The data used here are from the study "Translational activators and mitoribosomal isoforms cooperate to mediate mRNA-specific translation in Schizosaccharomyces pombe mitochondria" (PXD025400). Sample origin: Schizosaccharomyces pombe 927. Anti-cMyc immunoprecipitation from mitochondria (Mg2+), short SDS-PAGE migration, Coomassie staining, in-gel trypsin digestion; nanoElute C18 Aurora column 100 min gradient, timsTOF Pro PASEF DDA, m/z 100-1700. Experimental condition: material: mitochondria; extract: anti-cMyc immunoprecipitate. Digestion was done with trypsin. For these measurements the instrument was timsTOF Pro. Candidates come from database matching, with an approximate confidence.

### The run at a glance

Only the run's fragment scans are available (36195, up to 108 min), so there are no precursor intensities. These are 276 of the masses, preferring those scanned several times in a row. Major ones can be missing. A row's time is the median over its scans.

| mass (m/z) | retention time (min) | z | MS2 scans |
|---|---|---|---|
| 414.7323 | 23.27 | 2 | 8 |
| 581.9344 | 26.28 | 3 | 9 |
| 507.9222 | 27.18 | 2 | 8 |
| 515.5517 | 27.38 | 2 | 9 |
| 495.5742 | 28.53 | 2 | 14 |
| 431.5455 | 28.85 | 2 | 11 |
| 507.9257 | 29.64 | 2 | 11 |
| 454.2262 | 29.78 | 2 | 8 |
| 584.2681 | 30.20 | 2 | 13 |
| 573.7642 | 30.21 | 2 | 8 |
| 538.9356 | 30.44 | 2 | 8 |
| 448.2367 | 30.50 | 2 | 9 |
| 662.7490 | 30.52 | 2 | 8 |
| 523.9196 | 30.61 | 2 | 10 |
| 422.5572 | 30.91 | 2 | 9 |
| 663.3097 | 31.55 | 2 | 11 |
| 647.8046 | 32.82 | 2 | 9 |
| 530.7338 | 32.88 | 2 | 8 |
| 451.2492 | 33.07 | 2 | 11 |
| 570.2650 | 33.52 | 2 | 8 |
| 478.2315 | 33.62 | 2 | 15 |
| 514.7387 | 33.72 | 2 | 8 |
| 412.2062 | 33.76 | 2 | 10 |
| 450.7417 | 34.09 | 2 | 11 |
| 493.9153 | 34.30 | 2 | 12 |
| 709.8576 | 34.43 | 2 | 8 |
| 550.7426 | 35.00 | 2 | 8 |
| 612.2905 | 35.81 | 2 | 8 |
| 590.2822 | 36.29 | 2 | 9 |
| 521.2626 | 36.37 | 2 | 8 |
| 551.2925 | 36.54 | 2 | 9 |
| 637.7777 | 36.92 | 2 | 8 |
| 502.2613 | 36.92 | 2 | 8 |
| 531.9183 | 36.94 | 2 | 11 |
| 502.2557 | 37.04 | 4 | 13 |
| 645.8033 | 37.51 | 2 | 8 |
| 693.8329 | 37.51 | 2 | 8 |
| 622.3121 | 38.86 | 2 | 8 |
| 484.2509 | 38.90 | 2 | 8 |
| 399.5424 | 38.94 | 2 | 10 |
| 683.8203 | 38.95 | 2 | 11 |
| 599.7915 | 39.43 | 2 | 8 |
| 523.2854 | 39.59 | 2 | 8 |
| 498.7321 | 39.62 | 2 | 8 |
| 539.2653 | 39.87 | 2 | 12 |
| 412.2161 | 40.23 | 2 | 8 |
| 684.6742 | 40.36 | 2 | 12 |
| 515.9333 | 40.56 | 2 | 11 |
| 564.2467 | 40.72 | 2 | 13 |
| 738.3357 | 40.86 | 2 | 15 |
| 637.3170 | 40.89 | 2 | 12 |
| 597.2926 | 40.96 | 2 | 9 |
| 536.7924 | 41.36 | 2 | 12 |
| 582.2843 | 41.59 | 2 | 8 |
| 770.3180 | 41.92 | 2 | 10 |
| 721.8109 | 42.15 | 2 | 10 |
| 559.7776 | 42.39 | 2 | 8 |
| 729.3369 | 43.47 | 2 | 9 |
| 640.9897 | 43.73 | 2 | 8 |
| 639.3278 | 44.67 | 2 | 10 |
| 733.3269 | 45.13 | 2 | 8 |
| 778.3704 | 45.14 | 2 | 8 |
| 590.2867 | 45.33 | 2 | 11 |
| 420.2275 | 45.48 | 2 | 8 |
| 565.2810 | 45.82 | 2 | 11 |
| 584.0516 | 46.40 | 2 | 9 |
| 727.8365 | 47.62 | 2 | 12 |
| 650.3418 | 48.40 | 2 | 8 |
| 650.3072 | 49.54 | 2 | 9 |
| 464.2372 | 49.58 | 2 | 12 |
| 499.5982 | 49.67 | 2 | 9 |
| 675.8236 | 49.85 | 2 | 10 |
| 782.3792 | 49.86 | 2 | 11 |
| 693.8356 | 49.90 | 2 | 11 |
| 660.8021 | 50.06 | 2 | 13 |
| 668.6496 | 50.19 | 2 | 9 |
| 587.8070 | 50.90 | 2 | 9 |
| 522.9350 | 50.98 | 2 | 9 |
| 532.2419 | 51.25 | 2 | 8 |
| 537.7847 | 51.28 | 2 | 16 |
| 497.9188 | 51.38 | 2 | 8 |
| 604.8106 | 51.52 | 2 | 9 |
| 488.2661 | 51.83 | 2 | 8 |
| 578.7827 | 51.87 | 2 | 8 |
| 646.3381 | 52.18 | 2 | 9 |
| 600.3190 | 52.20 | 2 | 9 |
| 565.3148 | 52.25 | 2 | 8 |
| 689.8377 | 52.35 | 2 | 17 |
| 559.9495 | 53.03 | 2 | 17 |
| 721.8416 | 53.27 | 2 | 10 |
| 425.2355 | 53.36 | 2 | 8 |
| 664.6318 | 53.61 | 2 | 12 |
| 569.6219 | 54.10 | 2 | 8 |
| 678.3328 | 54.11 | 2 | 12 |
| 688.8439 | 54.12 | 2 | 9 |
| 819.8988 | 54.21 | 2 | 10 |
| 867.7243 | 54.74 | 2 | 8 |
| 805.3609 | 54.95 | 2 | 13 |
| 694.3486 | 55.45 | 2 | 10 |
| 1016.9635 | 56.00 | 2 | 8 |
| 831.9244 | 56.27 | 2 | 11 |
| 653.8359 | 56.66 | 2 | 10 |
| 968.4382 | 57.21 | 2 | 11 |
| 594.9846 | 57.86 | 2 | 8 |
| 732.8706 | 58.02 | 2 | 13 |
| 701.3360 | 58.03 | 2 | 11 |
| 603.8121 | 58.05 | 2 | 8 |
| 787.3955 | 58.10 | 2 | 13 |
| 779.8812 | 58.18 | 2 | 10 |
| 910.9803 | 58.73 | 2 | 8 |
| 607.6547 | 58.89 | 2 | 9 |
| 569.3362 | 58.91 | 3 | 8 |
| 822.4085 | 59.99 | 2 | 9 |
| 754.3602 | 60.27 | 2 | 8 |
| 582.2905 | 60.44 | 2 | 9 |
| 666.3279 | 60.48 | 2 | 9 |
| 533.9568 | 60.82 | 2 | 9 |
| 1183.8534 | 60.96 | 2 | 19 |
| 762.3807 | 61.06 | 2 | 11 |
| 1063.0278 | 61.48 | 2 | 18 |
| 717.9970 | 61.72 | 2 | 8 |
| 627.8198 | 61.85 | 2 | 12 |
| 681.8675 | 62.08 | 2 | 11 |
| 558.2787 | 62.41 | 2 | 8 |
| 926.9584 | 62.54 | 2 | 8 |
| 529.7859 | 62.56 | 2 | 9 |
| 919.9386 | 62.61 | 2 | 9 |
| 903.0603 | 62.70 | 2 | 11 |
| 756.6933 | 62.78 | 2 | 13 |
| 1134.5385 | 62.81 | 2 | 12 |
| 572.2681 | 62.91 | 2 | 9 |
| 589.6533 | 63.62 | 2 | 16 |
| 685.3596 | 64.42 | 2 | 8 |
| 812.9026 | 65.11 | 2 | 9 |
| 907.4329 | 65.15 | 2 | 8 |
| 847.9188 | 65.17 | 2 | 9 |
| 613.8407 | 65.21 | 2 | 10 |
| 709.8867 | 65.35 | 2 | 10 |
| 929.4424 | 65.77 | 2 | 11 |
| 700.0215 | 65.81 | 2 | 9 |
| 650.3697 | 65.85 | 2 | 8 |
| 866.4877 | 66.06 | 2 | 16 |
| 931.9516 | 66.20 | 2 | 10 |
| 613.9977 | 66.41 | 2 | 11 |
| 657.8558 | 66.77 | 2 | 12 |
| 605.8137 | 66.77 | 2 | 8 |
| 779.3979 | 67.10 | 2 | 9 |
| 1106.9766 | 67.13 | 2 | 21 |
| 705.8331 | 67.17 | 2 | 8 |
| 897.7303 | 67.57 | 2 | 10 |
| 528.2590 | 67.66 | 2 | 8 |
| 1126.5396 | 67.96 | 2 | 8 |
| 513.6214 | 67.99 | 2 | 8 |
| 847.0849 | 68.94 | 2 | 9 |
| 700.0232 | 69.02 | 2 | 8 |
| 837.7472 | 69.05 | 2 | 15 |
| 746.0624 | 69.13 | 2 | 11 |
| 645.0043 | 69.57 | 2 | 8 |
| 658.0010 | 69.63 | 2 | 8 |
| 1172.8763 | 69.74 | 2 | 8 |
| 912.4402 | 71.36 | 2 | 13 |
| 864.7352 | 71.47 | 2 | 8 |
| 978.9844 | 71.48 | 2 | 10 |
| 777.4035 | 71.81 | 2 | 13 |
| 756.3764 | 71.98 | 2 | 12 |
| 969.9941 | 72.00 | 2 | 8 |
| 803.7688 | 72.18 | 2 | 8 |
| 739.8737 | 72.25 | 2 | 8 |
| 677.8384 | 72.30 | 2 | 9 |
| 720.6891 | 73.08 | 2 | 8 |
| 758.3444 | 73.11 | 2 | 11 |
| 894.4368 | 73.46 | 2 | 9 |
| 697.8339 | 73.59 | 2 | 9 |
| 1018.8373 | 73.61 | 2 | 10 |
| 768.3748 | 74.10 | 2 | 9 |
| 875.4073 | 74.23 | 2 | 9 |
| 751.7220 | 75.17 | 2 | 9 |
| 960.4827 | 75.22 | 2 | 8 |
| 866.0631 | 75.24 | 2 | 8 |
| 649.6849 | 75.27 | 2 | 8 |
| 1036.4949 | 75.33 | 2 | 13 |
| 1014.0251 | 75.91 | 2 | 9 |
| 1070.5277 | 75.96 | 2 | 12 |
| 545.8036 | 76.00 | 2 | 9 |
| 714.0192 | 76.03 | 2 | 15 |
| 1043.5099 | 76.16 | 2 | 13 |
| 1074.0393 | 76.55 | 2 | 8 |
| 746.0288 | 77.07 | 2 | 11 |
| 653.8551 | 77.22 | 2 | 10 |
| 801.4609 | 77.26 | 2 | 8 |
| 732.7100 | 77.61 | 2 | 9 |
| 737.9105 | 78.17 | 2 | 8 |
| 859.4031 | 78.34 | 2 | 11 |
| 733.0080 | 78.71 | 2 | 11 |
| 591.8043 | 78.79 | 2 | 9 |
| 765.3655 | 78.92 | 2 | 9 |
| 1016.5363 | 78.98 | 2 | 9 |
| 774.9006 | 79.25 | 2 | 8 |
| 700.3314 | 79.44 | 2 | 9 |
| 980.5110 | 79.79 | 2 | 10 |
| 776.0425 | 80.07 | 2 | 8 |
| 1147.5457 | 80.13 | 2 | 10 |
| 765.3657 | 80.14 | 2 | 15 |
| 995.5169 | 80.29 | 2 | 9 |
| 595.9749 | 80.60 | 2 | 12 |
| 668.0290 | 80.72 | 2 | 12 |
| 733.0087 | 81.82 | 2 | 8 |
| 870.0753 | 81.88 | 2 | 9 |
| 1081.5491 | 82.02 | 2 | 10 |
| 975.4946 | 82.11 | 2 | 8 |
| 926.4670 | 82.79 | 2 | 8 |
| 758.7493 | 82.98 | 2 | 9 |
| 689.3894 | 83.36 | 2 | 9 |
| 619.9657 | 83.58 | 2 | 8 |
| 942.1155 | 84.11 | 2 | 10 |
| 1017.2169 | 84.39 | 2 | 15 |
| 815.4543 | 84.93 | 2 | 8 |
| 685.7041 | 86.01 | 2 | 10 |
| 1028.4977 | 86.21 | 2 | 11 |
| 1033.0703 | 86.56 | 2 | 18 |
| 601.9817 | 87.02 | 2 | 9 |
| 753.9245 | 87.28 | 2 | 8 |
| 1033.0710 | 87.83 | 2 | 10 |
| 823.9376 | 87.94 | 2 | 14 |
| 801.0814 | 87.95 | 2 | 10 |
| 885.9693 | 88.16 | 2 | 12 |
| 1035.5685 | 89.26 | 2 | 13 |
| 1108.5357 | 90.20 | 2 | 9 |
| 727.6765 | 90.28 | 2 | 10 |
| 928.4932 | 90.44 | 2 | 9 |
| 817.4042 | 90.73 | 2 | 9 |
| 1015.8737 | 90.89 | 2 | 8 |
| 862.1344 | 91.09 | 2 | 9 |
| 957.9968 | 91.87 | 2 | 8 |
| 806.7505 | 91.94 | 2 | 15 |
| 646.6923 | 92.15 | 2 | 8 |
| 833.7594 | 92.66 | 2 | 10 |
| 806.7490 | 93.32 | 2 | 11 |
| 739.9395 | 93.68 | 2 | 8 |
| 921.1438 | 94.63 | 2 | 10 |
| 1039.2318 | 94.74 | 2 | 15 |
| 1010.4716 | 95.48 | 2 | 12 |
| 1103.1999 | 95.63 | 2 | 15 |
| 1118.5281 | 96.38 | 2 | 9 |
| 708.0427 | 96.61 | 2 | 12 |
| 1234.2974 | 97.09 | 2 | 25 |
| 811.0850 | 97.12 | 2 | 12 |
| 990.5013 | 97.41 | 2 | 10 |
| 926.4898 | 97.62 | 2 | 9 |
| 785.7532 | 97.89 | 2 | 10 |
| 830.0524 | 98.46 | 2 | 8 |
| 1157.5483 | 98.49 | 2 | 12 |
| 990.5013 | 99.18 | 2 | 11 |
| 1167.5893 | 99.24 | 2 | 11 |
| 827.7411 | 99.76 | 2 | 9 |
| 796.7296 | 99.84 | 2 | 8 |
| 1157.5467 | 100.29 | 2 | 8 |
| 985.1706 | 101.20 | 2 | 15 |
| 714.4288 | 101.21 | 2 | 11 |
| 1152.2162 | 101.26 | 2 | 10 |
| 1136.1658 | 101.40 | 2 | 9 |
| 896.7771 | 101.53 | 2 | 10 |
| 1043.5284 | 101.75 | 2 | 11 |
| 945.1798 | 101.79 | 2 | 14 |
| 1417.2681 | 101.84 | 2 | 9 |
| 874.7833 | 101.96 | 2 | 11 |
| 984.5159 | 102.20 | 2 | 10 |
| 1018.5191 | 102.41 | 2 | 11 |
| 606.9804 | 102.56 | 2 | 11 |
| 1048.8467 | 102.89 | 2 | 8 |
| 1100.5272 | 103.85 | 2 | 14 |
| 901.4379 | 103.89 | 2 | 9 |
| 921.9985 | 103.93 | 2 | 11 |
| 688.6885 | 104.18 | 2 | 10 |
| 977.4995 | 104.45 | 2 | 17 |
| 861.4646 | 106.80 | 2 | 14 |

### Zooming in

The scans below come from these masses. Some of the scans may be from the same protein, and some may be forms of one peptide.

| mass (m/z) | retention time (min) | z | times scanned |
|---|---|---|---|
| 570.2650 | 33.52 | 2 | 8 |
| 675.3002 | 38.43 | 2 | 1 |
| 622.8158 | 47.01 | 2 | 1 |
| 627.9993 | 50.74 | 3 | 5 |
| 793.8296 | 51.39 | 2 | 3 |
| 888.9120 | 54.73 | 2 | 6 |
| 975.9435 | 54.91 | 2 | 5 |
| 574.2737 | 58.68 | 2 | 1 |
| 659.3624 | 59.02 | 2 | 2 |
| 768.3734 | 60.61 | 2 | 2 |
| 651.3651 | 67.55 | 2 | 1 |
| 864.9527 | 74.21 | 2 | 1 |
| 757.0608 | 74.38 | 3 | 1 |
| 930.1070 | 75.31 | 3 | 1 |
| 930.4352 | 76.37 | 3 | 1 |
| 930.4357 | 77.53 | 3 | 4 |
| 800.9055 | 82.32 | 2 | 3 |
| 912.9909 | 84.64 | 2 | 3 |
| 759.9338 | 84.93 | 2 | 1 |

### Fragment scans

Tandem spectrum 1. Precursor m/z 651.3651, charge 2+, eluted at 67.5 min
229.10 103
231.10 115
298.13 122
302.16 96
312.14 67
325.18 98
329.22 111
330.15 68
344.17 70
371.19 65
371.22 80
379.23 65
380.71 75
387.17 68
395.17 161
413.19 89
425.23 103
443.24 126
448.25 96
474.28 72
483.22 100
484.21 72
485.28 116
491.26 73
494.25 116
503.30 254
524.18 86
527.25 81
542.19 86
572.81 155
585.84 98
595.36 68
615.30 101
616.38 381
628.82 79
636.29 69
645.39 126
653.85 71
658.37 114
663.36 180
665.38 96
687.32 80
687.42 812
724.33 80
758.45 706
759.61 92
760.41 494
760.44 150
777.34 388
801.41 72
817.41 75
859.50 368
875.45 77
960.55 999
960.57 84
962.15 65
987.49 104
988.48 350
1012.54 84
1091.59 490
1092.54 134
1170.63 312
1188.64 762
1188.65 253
Best hit: IPMTTAALGGTLR - 99%
Marked peaks:
int. PMT 330.15
y8-NH3++ 371.22
b4-H2O 425.23
b4 443.24
y5 503.30
y6 616.38
y7 687.42
y8 758.45
y9 859.50
y10 960.55
y11 1091.59
y12-H2O 1170.63
y12 1188.64

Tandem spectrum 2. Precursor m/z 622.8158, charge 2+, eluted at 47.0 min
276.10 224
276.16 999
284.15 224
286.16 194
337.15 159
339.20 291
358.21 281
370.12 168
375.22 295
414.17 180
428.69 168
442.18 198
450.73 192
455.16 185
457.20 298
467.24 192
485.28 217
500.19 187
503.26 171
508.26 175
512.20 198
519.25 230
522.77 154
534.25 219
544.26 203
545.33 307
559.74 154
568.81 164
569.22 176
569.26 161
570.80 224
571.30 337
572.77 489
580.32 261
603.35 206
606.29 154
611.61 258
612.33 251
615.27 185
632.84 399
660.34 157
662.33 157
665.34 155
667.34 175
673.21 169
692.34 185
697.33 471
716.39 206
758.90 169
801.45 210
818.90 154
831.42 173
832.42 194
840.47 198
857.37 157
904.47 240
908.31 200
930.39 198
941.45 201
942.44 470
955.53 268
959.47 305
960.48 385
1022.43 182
Best hit: WVQDNVQVEK - 99%
Marked peaks:
y2 276.16
b2 286.16
y3 375.22
int. VQDN 457.20
y4-H2O 485.28
y6 716.39
y7 831.42
y8-H2O 941.45
y8-NH3 942.44
y8 959.47

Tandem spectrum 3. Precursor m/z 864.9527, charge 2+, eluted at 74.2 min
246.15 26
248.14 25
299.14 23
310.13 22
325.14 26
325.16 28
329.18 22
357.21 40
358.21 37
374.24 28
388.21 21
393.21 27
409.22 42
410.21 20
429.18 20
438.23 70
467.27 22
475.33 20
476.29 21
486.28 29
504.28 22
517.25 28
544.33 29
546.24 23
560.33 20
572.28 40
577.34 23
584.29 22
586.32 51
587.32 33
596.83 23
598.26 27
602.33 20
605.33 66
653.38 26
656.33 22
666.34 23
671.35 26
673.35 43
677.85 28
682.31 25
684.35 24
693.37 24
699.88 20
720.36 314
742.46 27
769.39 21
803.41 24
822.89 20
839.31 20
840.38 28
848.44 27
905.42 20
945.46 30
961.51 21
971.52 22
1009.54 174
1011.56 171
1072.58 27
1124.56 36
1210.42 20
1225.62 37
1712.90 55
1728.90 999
Best hit: KLDFTDPQIVYYAR - 99%
Marked peaks:
b3 357.21
y3 409.22
b4-H2O 486.28
b4 504.28
y4 572.28
a5 577.34
b5-H2O 587.32
b5 605.33
y5 671.35
y11-H2O++ 677.85
b6 720.36
b13-NH3++ 769.39
b8 945.46
y8 1009.54
y9 1124.56
y10 1225.62
parent 1728.90

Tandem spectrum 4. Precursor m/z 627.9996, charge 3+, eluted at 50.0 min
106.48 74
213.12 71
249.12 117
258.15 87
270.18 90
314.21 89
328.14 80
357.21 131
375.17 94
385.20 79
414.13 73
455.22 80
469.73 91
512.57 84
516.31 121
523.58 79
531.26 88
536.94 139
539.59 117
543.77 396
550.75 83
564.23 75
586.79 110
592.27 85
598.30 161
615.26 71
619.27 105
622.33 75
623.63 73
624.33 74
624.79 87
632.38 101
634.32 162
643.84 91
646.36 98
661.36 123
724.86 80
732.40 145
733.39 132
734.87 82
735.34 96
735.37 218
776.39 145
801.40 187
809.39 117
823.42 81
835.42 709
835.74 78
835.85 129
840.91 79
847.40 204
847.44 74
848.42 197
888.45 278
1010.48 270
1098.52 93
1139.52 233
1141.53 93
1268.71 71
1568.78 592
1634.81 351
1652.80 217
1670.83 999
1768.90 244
Best hit: LVTTTVKEYDSEQLQK - 99%
Marked peaks:
y2-NH3 258.15
b3 314.21
b5 516.31
parent-NH3+++ 622.33
y10++ 634.32
y6 732.40
y13-NH3++ 776.39
y14++ 835.42
y7 847.40
y8 1010.48
y9 1139.52
y13 1568.78
y14-NH3 1652.80
y15 1768.90

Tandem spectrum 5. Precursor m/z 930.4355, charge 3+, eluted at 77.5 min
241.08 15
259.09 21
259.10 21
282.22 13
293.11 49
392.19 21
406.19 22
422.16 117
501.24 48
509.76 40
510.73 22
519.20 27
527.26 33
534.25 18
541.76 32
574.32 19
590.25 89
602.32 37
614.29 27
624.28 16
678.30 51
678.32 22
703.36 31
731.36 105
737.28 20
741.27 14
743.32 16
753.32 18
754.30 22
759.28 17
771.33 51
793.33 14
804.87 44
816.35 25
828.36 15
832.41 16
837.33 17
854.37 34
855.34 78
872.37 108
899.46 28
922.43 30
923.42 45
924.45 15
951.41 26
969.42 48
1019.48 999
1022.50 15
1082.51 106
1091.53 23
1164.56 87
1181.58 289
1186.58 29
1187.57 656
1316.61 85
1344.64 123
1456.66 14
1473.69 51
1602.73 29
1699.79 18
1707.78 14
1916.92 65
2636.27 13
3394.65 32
Best hit: INANNDETPLVYEEPAPPFSGQSN[+0.9840]GK - 90%
Marked peaks:
int. EE 259.09
int. YE 293.11
y4 406.19
int. YEE 422.16
y10-H2O++ 501.24
b5 527.26
y5 534.25
int. PLVYE 602.32
int. PPFSGQ 614.29
b6-H2O 624.28
y7 678.30
int. PLVYEE 731.36
b7-H2O 753.32
b7-NH3 754.30
b7 771.33
y15++ 804.87
b8-H2O 854.37
b8-NH3 855.34
b8 872.37
y9 922.43
b9-H2O 951.41
b9 969.42
y10 1019.48
b10 1082.51
b11-NH3 1164.56
b11 1181.58
y12 1187.57
y13 1316.61
b12 1344.64
b13-NH3 1456.66
b13 1473.69
b14 1602.73
b15 1699.79
y16 1707.78

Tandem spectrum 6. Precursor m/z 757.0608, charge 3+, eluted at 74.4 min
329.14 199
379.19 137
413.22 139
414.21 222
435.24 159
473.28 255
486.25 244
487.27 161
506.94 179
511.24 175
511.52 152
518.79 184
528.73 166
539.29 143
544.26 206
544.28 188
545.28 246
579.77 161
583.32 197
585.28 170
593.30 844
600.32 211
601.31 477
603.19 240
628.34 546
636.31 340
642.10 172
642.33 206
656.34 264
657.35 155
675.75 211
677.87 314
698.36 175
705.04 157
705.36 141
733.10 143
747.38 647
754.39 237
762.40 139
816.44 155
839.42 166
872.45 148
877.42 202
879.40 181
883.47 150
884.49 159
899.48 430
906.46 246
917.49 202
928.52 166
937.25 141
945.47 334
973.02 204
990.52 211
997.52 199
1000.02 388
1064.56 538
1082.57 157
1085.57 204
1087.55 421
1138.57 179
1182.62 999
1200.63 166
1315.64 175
Best hit: AAEGSLSRPFAPPAGLFGGGNKPA - 90%
Marked peaks:
b4 329.14
y11-NH3++ 486.25
b6-H2O 511.24
b11++ 544.28
int. PPAGLF 583.32
y7 600.32
b15++ 705.36
y8 747.38
b8-H2O 754.39
y10 917.49
y21-H2O++ 990.52
y12 1085.57
b11 1087.55
y13 1182.62

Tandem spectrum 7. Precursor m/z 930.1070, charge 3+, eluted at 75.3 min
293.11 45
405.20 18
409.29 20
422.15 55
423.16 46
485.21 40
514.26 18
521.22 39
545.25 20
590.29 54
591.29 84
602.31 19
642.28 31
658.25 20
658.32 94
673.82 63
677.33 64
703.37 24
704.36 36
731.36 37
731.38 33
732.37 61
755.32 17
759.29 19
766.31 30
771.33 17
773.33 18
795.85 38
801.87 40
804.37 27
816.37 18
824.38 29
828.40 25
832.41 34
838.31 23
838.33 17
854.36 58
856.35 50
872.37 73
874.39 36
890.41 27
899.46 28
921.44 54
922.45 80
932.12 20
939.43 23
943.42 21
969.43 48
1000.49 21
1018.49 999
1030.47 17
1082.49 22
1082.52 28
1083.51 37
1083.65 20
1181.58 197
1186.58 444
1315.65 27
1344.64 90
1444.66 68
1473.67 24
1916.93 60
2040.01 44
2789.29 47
Against scan 5, the neutral mass is about 0.99 Da lighter. The peaks in common include scan 5's b7, b8, b9, b10, b11, b12 and b13. Shifted by that mass: scan 5's y4 to 405.20, y7 to 677.33, y9 to 921.44, y10 to 1018.49, y12 to 1186.58.
Best hit: INANNDETPLVYEEPAPPFSGQSNGK - 99%
Marked peaks:
int. YE 293.11
y4 405.20
int. VYEE 521.22
y6 590.29
b6 642.28
y13++ 658.32
y7 677.33
int. PLVYEE 731.36
b7 771.33
y15-NH3++ 795.85
y15++ 804.37
y8 824.38
b8-H2O 854.36
b8 872.37
y9 921.44
b9 969.43
y10-H2O 1000.49
y10 1018.49
b10 1082.52
b11 1181.58
y12 1186.58
y13 1315.65
b12 1344.64
y14 1444.66
b13 1473.67
y18 1916.93

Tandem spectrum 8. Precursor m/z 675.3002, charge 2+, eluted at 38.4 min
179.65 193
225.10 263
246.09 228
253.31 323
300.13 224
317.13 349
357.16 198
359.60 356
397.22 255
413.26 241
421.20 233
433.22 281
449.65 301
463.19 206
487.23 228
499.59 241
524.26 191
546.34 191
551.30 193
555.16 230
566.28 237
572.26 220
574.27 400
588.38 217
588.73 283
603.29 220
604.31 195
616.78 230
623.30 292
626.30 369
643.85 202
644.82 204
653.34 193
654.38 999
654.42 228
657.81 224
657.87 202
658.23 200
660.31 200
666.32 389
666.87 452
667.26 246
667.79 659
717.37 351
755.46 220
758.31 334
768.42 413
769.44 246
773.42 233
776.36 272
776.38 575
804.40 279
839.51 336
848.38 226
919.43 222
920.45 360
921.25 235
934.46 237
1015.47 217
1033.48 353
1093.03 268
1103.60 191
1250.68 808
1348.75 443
Best hit: NMANDSEAELQK - 90%
Marked peaks:
b2 246.09
b3 317.13
y6 717.37
y7 804.40
y8 919.43
y9-H2O 1015.47
y9 1033.48

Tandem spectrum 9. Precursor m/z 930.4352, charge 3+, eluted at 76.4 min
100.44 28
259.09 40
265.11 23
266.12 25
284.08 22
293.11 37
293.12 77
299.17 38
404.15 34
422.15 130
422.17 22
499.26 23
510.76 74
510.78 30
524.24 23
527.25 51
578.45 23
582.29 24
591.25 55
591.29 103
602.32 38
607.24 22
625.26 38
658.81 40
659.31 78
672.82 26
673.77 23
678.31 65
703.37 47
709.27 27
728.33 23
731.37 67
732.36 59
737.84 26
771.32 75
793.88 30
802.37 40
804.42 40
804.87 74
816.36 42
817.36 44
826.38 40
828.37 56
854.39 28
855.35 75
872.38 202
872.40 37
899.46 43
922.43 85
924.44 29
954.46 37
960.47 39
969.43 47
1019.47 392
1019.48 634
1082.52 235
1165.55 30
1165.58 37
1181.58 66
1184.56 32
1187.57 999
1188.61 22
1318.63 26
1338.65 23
Best hit: no peptide assigned

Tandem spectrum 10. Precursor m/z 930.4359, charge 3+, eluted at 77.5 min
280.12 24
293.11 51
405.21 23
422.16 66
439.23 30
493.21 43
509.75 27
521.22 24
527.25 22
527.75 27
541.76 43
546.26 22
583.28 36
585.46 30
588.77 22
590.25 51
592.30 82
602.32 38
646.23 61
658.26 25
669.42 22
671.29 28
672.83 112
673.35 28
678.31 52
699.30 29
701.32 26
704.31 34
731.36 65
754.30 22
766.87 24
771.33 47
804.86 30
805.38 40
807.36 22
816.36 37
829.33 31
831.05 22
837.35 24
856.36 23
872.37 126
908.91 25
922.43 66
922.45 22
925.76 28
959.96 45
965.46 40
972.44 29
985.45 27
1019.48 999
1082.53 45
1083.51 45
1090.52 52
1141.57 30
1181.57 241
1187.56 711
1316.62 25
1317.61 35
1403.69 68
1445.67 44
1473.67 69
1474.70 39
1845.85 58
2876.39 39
The same precursor as scan 5 and at about the same time. The peaks in common include that scan's b11, b13, y7, y9, y10, y12, y13 and y15++.
Best hit: INANNDETPLVYEEPAPPFSGQSN[+0.9840]GK - 85%
Marked peaks:
int. YEE 422.16
b5 527.25
int. PLVYE 602.32
y7 678.31
int. PLVYEE 731.36
b7-NH3 754.30
b7 771.33
y15++ 804.86
y8-H2O 807.36
y23+++ 831.05
b8 872.37
y9 922.43
y10 1019.48
b10 1082.53
y11 1090.52
b11 1181.57
y12 1187.56
y13 1316.62
y14 1445.67
b13 1473.67

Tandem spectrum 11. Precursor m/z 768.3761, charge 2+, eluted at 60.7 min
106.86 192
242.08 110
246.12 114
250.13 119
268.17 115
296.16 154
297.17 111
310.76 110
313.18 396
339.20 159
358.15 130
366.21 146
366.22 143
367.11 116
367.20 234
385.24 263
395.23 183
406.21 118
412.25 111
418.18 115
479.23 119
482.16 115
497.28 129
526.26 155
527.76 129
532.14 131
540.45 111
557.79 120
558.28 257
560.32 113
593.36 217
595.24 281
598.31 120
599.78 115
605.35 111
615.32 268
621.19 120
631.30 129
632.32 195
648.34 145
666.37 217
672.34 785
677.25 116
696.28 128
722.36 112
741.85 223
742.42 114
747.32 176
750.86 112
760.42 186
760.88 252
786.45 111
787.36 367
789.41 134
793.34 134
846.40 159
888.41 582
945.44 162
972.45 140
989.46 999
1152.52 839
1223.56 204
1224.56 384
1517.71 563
Best hit: QAIAYTTDGGYTFK - 99%
Marked peaks:
b3-NH3 296.16
b3 313.18
b4-H2O 366.21
b4-NH3 367.20
y3 395.23
y5 615.32
b6 648.34
y6 672.34
y7 787.36
b8-H2O 846.40
y8 888.41
y9 989.46
y10 1152.52
y11 1223.56
b12-H2O 1224.56

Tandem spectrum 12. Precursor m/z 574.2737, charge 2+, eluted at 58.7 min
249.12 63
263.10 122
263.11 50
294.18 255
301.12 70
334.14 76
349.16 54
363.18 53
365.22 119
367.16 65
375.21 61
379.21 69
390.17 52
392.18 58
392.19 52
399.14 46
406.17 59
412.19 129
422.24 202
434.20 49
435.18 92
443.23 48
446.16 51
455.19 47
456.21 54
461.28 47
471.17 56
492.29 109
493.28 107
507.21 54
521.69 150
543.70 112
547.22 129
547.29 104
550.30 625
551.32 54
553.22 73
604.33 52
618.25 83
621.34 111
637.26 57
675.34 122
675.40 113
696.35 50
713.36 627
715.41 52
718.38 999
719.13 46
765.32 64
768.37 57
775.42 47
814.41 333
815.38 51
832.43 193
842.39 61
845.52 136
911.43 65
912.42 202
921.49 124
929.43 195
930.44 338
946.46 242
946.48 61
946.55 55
Best hit: AFDTYGAGAFK - 99%
Marked peaks:
y2 294.18
b3 334.14
y3 365.22
y4 422.24
b4 435.18
y9-H2O++ 456.21
y5 493.28
y6 550.30
b6-H2O 637.26
y7 713.36
b8-H2O 765.32
y8 814.41
y9-H2O 911.43
y9-NH3 912.42
y9 929.43

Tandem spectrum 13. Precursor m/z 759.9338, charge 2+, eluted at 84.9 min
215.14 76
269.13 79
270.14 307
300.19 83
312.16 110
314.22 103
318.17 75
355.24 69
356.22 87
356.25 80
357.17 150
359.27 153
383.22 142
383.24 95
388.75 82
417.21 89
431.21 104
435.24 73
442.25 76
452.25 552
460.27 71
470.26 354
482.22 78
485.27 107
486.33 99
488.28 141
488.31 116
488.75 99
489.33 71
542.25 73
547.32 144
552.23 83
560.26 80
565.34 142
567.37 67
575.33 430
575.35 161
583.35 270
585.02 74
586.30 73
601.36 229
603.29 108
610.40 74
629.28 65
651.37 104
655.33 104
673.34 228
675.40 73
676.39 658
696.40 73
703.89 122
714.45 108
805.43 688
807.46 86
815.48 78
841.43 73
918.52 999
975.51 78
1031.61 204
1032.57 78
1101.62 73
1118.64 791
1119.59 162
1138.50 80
Best hit: ISSLSLLETSELVK - 99%
Marked peaks:
b3-H2O 270.14
y3 359.27
b4-H2O 383.24
b5-H2O 470.26
b5 488.28
y4 488.31
b6-H2O 583.35
b6 601.36
y12-NH3++ 651.37
y6 676.39
b7 714.45
y7 805.43
y8 918.52
y9 1031.61
y10-NH3 1101.62
y10 1118.64

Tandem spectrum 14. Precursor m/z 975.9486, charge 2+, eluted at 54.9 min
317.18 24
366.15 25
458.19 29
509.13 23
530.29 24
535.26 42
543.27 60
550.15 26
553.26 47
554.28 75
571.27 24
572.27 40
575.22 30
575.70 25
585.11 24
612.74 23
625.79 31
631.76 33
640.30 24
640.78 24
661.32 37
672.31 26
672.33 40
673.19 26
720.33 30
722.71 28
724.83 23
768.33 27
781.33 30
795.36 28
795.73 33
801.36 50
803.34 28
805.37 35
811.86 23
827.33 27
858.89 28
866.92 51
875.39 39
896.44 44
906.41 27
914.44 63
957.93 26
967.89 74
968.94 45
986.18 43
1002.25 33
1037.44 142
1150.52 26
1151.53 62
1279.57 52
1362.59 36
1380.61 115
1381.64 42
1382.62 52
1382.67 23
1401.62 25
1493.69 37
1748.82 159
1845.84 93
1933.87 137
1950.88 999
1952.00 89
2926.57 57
Best hit: SDGPTITELNENETEKSS - 90%
Marked peaks:
b5 458.19
a6 543.27
b6-H2O 553.26
b6 571.27
y11++ 640.30
b7 672.31
b8 801.36
b9-H2O 896.44
b9 914.44
y9 1037.44
y10 1150.52
y11 1279.57
y12-H2O 1362.59
y12 1380.61
b13-H2O 1382.62
y13 1493.69
y16 1748.82
b17 1845.84
parent 1950.88

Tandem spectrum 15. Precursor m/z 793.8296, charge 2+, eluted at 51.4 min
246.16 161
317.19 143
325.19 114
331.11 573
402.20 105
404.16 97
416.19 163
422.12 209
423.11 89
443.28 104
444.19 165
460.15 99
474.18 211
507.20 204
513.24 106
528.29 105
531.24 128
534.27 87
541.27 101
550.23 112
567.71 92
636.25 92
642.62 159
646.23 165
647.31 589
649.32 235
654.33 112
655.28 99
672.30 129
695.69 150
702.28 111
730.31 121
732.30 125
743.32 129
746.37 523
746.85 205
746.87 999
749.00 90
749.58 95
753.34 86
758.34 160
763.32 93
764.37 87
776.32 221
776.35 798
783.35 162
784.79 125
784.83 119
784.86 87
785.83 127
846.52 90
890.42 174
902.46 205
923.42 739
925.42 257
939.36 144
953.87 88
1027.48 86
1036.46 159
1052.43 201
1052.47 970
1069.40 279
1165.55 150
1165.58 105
Best hit: TC[+57.0215]C[+57.0215]IEFESQDAAR - 99%
Marked peaks:
y2 246.16
y3 317.19
b3 422.12
b5-H2O 646.23
y6 647.31
y12++ 743.32
y7-H2O 758.34
y7 776.35
parent-H2O++ 784.83
y8 923.42
y9 1052.47
y10 1165.55

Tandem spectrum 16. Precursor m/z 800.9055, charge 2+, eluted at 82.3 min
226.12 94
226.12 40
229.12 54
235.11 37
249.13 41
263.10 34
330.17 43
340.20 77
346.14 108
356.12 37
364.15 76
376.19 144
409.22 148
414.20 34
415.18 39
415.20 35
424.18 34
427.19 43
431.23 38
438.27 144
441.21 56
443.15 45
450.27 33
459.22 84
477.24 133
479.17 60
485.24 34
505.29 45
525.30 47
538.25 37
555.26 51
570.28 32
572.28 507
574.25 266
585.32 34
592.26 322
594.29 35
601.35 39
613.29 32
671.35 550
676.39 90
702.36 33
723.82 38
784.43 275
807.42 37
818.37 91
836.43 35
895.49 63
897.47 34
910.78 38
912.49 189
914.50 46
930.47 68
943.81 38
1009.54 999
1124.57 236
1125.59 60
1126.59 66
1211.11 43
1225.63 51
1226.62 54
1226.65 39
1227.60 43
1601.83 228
Relative to scan 3, the neutral mass is about 128.09 Da lighter. Recurring here: scan 3's y3, y4, y5, y8, y9 and y10. Moved by the same mass: that scan's b3 to 229.12 (b2 here), b4 to 376.19 (b3 here), b5 to 477.24 (b4 here), b6 to 592.26 (b5 here).
Best hit: LDFTDPQIVYYAR - 99%
Marked peaks:
int. PQ 226.12
b2 229.12
int. YA 235.11
int. FT 249.13
int. DF 263.10
int. DFT-H2O 346.14
int. DFT 364.15
b3 376.19
y3 409.22
b4-H2O 459.22
b4 477.24
int. DFTD 479.17
y4-NH3 555.26
y4 572.28
b5-H2O 574.25
b5 592.26
y5 671.35
y6 784.43
y7 912.49
y8 1009.54
y9 1124.57
y10 1225.63

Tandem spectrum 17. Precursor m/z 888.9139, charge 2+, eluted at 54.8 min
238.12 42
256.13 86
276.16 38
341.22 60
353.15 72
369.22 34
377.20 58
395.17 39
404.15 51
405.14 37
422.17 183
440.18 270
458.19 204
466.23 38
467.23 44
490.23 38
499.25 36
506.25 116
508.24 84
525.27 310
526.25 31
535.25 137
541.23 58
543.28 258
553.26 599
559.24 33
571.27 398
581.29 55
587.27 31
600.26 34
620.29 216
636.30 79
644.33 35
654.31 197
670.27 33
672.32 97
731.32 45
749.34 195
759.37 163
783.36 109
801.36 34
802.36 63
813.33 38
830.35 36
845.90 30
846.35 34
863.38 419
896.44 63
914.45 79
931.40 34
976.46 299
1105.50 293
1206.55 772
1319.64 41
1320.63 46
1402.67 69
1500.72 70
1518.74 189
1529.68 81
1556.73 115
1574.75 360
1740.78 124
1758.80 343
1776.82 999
Against scan 14, the neutral mass is about 174.07 Da lighter. Shared peaks include that scan's b5, b6, b7, b8 and b9. Shifted by that mass, divided by the ion's charge: that scan's y9 to 863.38 (y7 here), y10 to 976.46 (y8 here), y11 to 1105.50 (y9 here), y11++ to 553.26 (y9++ here), y12 to 1206.55 (y10 here).
Best hit: SDGPTITELNENETEK - 99%
Marked peaks:
int. GPT-H2O 238.12
int. GPT 256.13
y2 276.16
int. GPTI 369.22
y3 377.20
b5-H2O 440.18
b5 458.19
y4 506.25
a6 543.28
y9++ 553.26
b6 571.27
y5 620.29
a7 644.33
b7-H2O 654.31
b7 672.32
y6-H2O 731.32
y6 749.34
y13++ 759.37
b8-H2O 783.36
b8 801.36
y7-NH3 846.35
y7 863.38
b9-H2O 896.44
b9 914.45
y8 976.46
y9 1105.50
y10 1206.55
y11 1319.64
y11 isotope 1320.63
y12-H2O 1402.67
y14-H2O 1556.73
y14 1574.75
parent 1776.82

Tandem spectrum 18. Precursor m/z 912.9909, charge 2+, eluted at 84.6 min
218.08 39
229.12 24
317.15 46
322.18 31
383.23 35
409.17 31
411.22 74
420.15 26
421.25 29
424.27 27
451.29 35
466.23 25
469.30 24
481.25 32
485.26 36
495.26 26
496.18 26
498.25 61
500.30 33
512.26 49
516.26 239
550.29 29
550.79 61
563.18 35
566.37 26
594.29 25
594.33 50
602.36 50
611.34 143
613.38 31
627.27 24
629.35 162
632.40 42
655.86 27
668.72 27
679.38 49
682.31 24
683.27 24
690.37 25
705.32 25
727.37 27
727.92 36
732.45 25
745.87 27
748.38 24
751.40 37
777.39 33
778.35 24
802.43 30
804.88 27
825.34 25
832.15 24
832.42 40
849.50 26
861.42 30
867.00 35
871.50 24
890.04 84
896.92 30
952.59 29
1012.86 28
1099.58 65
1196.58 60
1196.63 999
Best hit: TVSIDIPPGIDDNTVLR - 90%
Marked peaks:
int. ID 229.12
b4-H2O 383.23
b5-H2O 498.25
b5 516.26
y10++ 550.29
y5 602.36
b6-H2O 611.34
b6 629.35
y7 832.42
y10 1099.58
y11 1196.63

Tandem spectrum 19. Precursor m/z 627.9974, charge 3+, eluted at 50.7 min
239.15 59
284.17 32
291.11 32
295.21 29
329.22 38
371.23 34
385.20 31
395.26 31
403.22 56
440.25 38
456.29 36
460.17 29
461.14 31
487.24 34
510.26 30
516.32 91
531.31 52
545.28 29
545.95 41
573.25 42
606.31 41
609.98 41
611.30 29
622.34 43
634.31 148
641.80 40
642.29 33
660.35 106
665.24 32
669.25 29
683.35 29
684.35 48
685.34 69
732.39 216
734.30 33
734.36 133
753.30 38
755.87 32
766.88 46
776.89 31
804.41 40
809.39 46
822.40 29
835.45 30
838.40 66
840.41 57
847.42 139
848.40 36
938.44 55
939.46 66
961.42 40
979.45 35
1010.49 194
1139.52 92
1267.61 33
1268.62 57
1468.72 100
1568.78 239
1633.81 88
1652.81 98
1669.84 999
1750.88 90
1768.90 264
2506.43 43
The same precursor as scan 4. Shared peaks include that scan's y6, y7, y8, y9, y10++, y13 and y15.
Best hit: LVTTTVKEYDSEQLQK - 99%
Marked peaks:
int. TVK 329.22
y3-NH3 371.23
int. VTTT 403.22
y4 516.32
parent-NH3+++ 622.34
y10++ 634.31
y6 732.39
y12++ 734.36
b14++ 804.41
y7 847.42
y8 1010.49
y9 1139.52
y10 1267.61
y13 1568.78
y14-NH3 1652.81
y14 1669.84
y15-H2O 1750.88
y15 1768.90

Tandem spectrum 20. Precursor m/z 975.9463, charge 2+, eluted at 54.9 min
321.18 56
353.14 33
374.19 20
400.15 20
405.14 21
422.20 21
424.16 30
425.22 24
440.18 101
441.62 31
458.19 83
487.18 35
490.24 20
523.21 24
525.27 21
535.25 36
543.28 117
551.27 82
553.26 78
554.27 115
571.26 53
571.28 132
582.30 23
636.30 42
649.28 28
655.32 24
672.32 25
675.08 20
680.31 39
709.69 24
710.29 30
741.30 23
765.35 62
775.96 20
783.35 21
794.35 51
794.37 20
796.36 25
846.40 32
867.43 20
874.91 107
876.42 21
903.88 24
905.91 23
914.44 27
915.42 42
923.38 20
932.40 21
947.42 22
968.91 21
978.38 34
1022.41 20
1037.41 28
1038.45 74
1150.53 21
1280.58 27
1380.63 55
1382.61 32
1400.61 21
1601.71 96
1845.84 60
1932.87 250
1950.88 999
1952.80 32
The same precursor as scan 14 and at about the same time. Shared peaks include that scan's b5, b6, b7, b9, b17, y10 and y12.
Best hit: SDGPTITELNENETEKSS - 99%
Marked peaks:
y3 321.18
b5-H2O 440.18
b5 458.19
int. NENE 487.18
a6 543.28
y5 551.27
b6-H2O 553.26
b6 571.28
b7 672.32
y6 680.31
b8-H2O 783.35
y7 794.35
y15++ 846.40
y16++ 874.91
b9 914.44
y8 923.38
y10 1150.53
y12 1380.63
b13-H2O 1382.61
b13 1400.61
b17 1845.84
parent 1950.88

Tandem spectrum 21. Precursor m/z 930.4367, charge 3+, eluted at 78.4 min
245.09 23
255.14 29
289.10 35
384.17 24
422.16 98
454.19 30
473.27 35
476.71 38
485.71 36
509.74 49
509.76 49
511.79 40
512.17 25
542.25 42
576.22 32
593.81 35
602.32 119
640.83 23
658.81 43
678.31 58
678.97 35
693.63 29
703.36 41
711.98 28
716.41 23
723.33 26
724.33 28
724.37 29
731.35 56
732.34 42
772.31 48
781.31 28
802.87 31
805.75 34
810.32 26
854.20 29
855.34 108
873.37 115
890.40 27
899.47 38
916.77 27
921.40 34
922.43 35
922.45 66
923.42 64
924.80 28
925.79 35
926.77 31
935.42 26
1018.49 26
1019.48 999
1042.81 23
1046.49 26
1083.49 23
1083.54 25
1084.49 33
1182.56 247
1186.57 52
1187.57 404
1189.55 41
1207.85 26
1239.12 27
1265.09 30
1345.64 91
Best hit: IN[+0.9840]ANNDETPLVYEEPAPPFSGQSNGK - 20%; alternatively INANN[+0.9840]DETPLVYEEPAPPFSGQSNGK - 15%; alternatively INAN[+0.9840]NDETPLVYEEPAPPFSGQSNGK - 15%; alternatively INANNDETPLVYEEPAPPFSGQSN[+0.9840]GK - 5%
Marked peaks for the first candidate:
y10++ 509.74
b7 772.31
b8-H2O 855.34
b8 873.37
y10 1018.49
b10 1083.49
b11 1182.56
y12 1186.57
b12 1345.64

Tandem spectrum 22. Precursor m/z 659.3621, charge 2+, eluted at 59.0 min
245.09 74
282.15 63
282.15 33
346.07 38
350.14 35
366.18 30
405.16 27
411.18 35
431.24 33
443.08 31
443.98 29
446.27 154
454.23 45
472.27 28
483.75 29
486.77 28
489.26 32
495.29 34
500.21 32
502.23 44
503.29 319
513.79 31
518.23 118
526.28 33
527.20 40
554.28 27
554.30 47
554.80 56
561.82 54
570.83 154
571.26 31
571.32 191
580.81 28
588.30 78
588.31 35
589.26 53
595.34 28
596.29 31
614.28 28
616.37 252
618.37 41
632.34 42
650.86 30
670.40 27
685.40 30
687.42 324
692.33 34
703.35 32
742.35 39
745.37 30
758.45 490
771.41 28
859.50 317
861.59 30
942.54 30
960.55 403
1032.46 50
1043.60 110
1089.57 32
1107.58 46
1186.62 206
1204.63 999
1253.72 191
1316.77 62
Compared with scan 1, this peptide measures about 15.99 Da heavier. The peaks in common include scan 1's y5, y6, y7, y8, y9 and y10. Shifted by that mass: that scan's y11 to 1107.58, y12 to 1204.63.
Best hit: IPM[+15.9949]TTAALGGTLR - 99%
Marked peaks:
int. PM[+15.9949] 245.09
int. M[+15.9949]TT 350.14
y4 446.27
y5 503.29
int. PM[+15.9949]TTA 518.23
int. PM[+15.9949]TTAA 589.26
y6 616.37
y7 687.42
y8 758.45
y9 859.50
y10-H2O 942.54
y10 960.55
y11-H2O 1089.57
y11 1107.58
y12-H2O 1186.62
y12 1204.63

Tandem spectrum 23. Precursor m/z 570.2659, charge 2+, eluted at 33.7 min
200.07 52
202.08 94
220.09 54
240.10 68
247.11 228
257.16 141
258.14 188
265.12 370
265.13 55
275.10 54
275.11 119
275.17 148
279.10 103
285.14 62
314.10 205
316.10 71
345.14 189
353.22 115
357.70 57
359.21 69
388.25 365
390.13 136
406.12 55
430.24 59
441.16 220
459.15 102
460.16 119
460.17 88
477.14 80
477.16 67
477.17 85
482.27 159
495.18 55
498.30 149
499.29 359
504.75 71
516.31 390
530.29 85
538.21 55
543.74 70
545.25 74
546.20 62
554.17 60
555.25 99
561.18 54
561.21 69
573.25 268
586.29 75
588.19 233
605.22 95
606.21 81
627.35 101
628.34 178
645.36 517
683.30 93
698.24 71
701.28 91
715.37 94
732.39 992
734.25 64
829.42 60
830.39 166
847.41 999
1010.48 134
Compared with scan 19, this peptide measures about 742.45 Da lighter. Recurring here: scan 19's y4, y6, y7 and y8.
Best hit: EYDSEQLQK - 99%
Marked peaks:
y2-H2O 257.16
y2-NH3 258.14
a2 265.12
b2-H2O 275.11
y2 275.17
int. YD 279.10
y6-H2O++ 357.70
y3 388.25
b3-H2O 390.13
b4-H2O 477.16
b4 495.18
y4-H2O 498.30
y4-NH3 499.29
y4 516.31
b5-H2O 606.21
y5-H2O 627.35
y5-NH3 628.34
y5 645.36
y6-NH3 715.37
y6 732.39
b6-H2O 734.25
y7-H2O 829.42
y7-NH3 830.39
y7 847.41
y8 1010.48

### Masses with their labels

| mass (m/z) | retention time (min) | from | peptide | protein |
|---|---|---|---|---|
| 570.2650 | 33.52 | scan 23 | EYDSEQLQK | SPAC589.06c |
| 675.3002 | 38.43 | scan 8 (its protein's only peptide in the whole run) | NMANDSEAELQK | ent1 (rests on one peptide) |
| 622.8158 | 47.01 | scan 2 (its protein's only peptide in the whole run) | WVQDNVQVEK | tam8 (rests on one peptide) |
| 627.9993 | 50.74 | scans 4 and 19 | LVTTTVKEYDSEQLQK | SPAC589.06c |
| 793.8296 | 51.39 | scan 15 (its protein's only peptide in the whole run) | TC[+57.0215]C[+57.0215]IEFESQDAAR | usp109 (rests on one peptide) |
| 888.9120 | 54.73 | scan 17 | SDGPTITELNENETEK | SPAC589.06c |
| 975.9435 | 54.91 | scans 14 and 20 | SDGPTITELNENETEKSS | SPAC589.06c |
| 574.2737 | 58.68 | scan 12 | AFDTYGAGAFK | mdj1 |
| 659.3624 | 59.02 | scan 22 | IPM[+15.9949]TTAALGGTLR | mdj1 |
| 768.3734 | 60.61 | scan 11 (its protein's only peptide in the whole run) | QAIAYTTDGGYTFK | inv1 (rests on one peptide) |
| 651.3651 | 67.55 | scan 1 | IPMTTAALGGTLR | mdj1 |
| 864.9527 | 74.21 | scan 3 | KLDFTDPQIVYYAR | SPAC589.06c |
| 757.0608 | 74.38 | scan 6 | AAEGSLSRPFAPPAGLFGGGNKPA | SPAC589.06c |
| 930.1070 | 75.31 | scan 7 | INANNDETPLVYEEPAPPFSGQSNGK | SPAC589.06c |
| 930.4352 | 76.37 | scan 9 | unassigned | - |
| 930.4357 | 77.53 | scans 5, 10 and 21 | INANNDETPLVYEEPAPPFSGQSN[+0.9840]GK | SPAC589.06c |
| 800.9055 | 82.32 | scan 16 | LDFTDPQIVYYAR | SPAC589.06c |
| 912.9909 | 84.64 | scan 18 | TVSIDIPPGIDDNTVLR | mdj1 |
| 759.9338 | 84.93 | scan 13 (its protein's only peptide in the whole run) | ISSLSLLETSELVK | mrpl12 (rests on one peptide) |

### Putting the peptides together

- Scans 1, 12, 18 and 22: 3 peptides of DnaJ homolog 1, mitochondrial (mdj1, P87239). These scans cover residues 145-155, 310-326 and 375-387 of its 528 residues.
- Scans 3, 4, 5, 6, 7, 10, 14, 16, 17, 19, 20 and 23: 8 peptides of Uncharacterized protein C589.06c (SPAC589.06c, Q9HDZ8). These scans cover residues 20-33, 54-95, 145-168 and 185-202 of its 202 residues. Scan 21 may belong here too.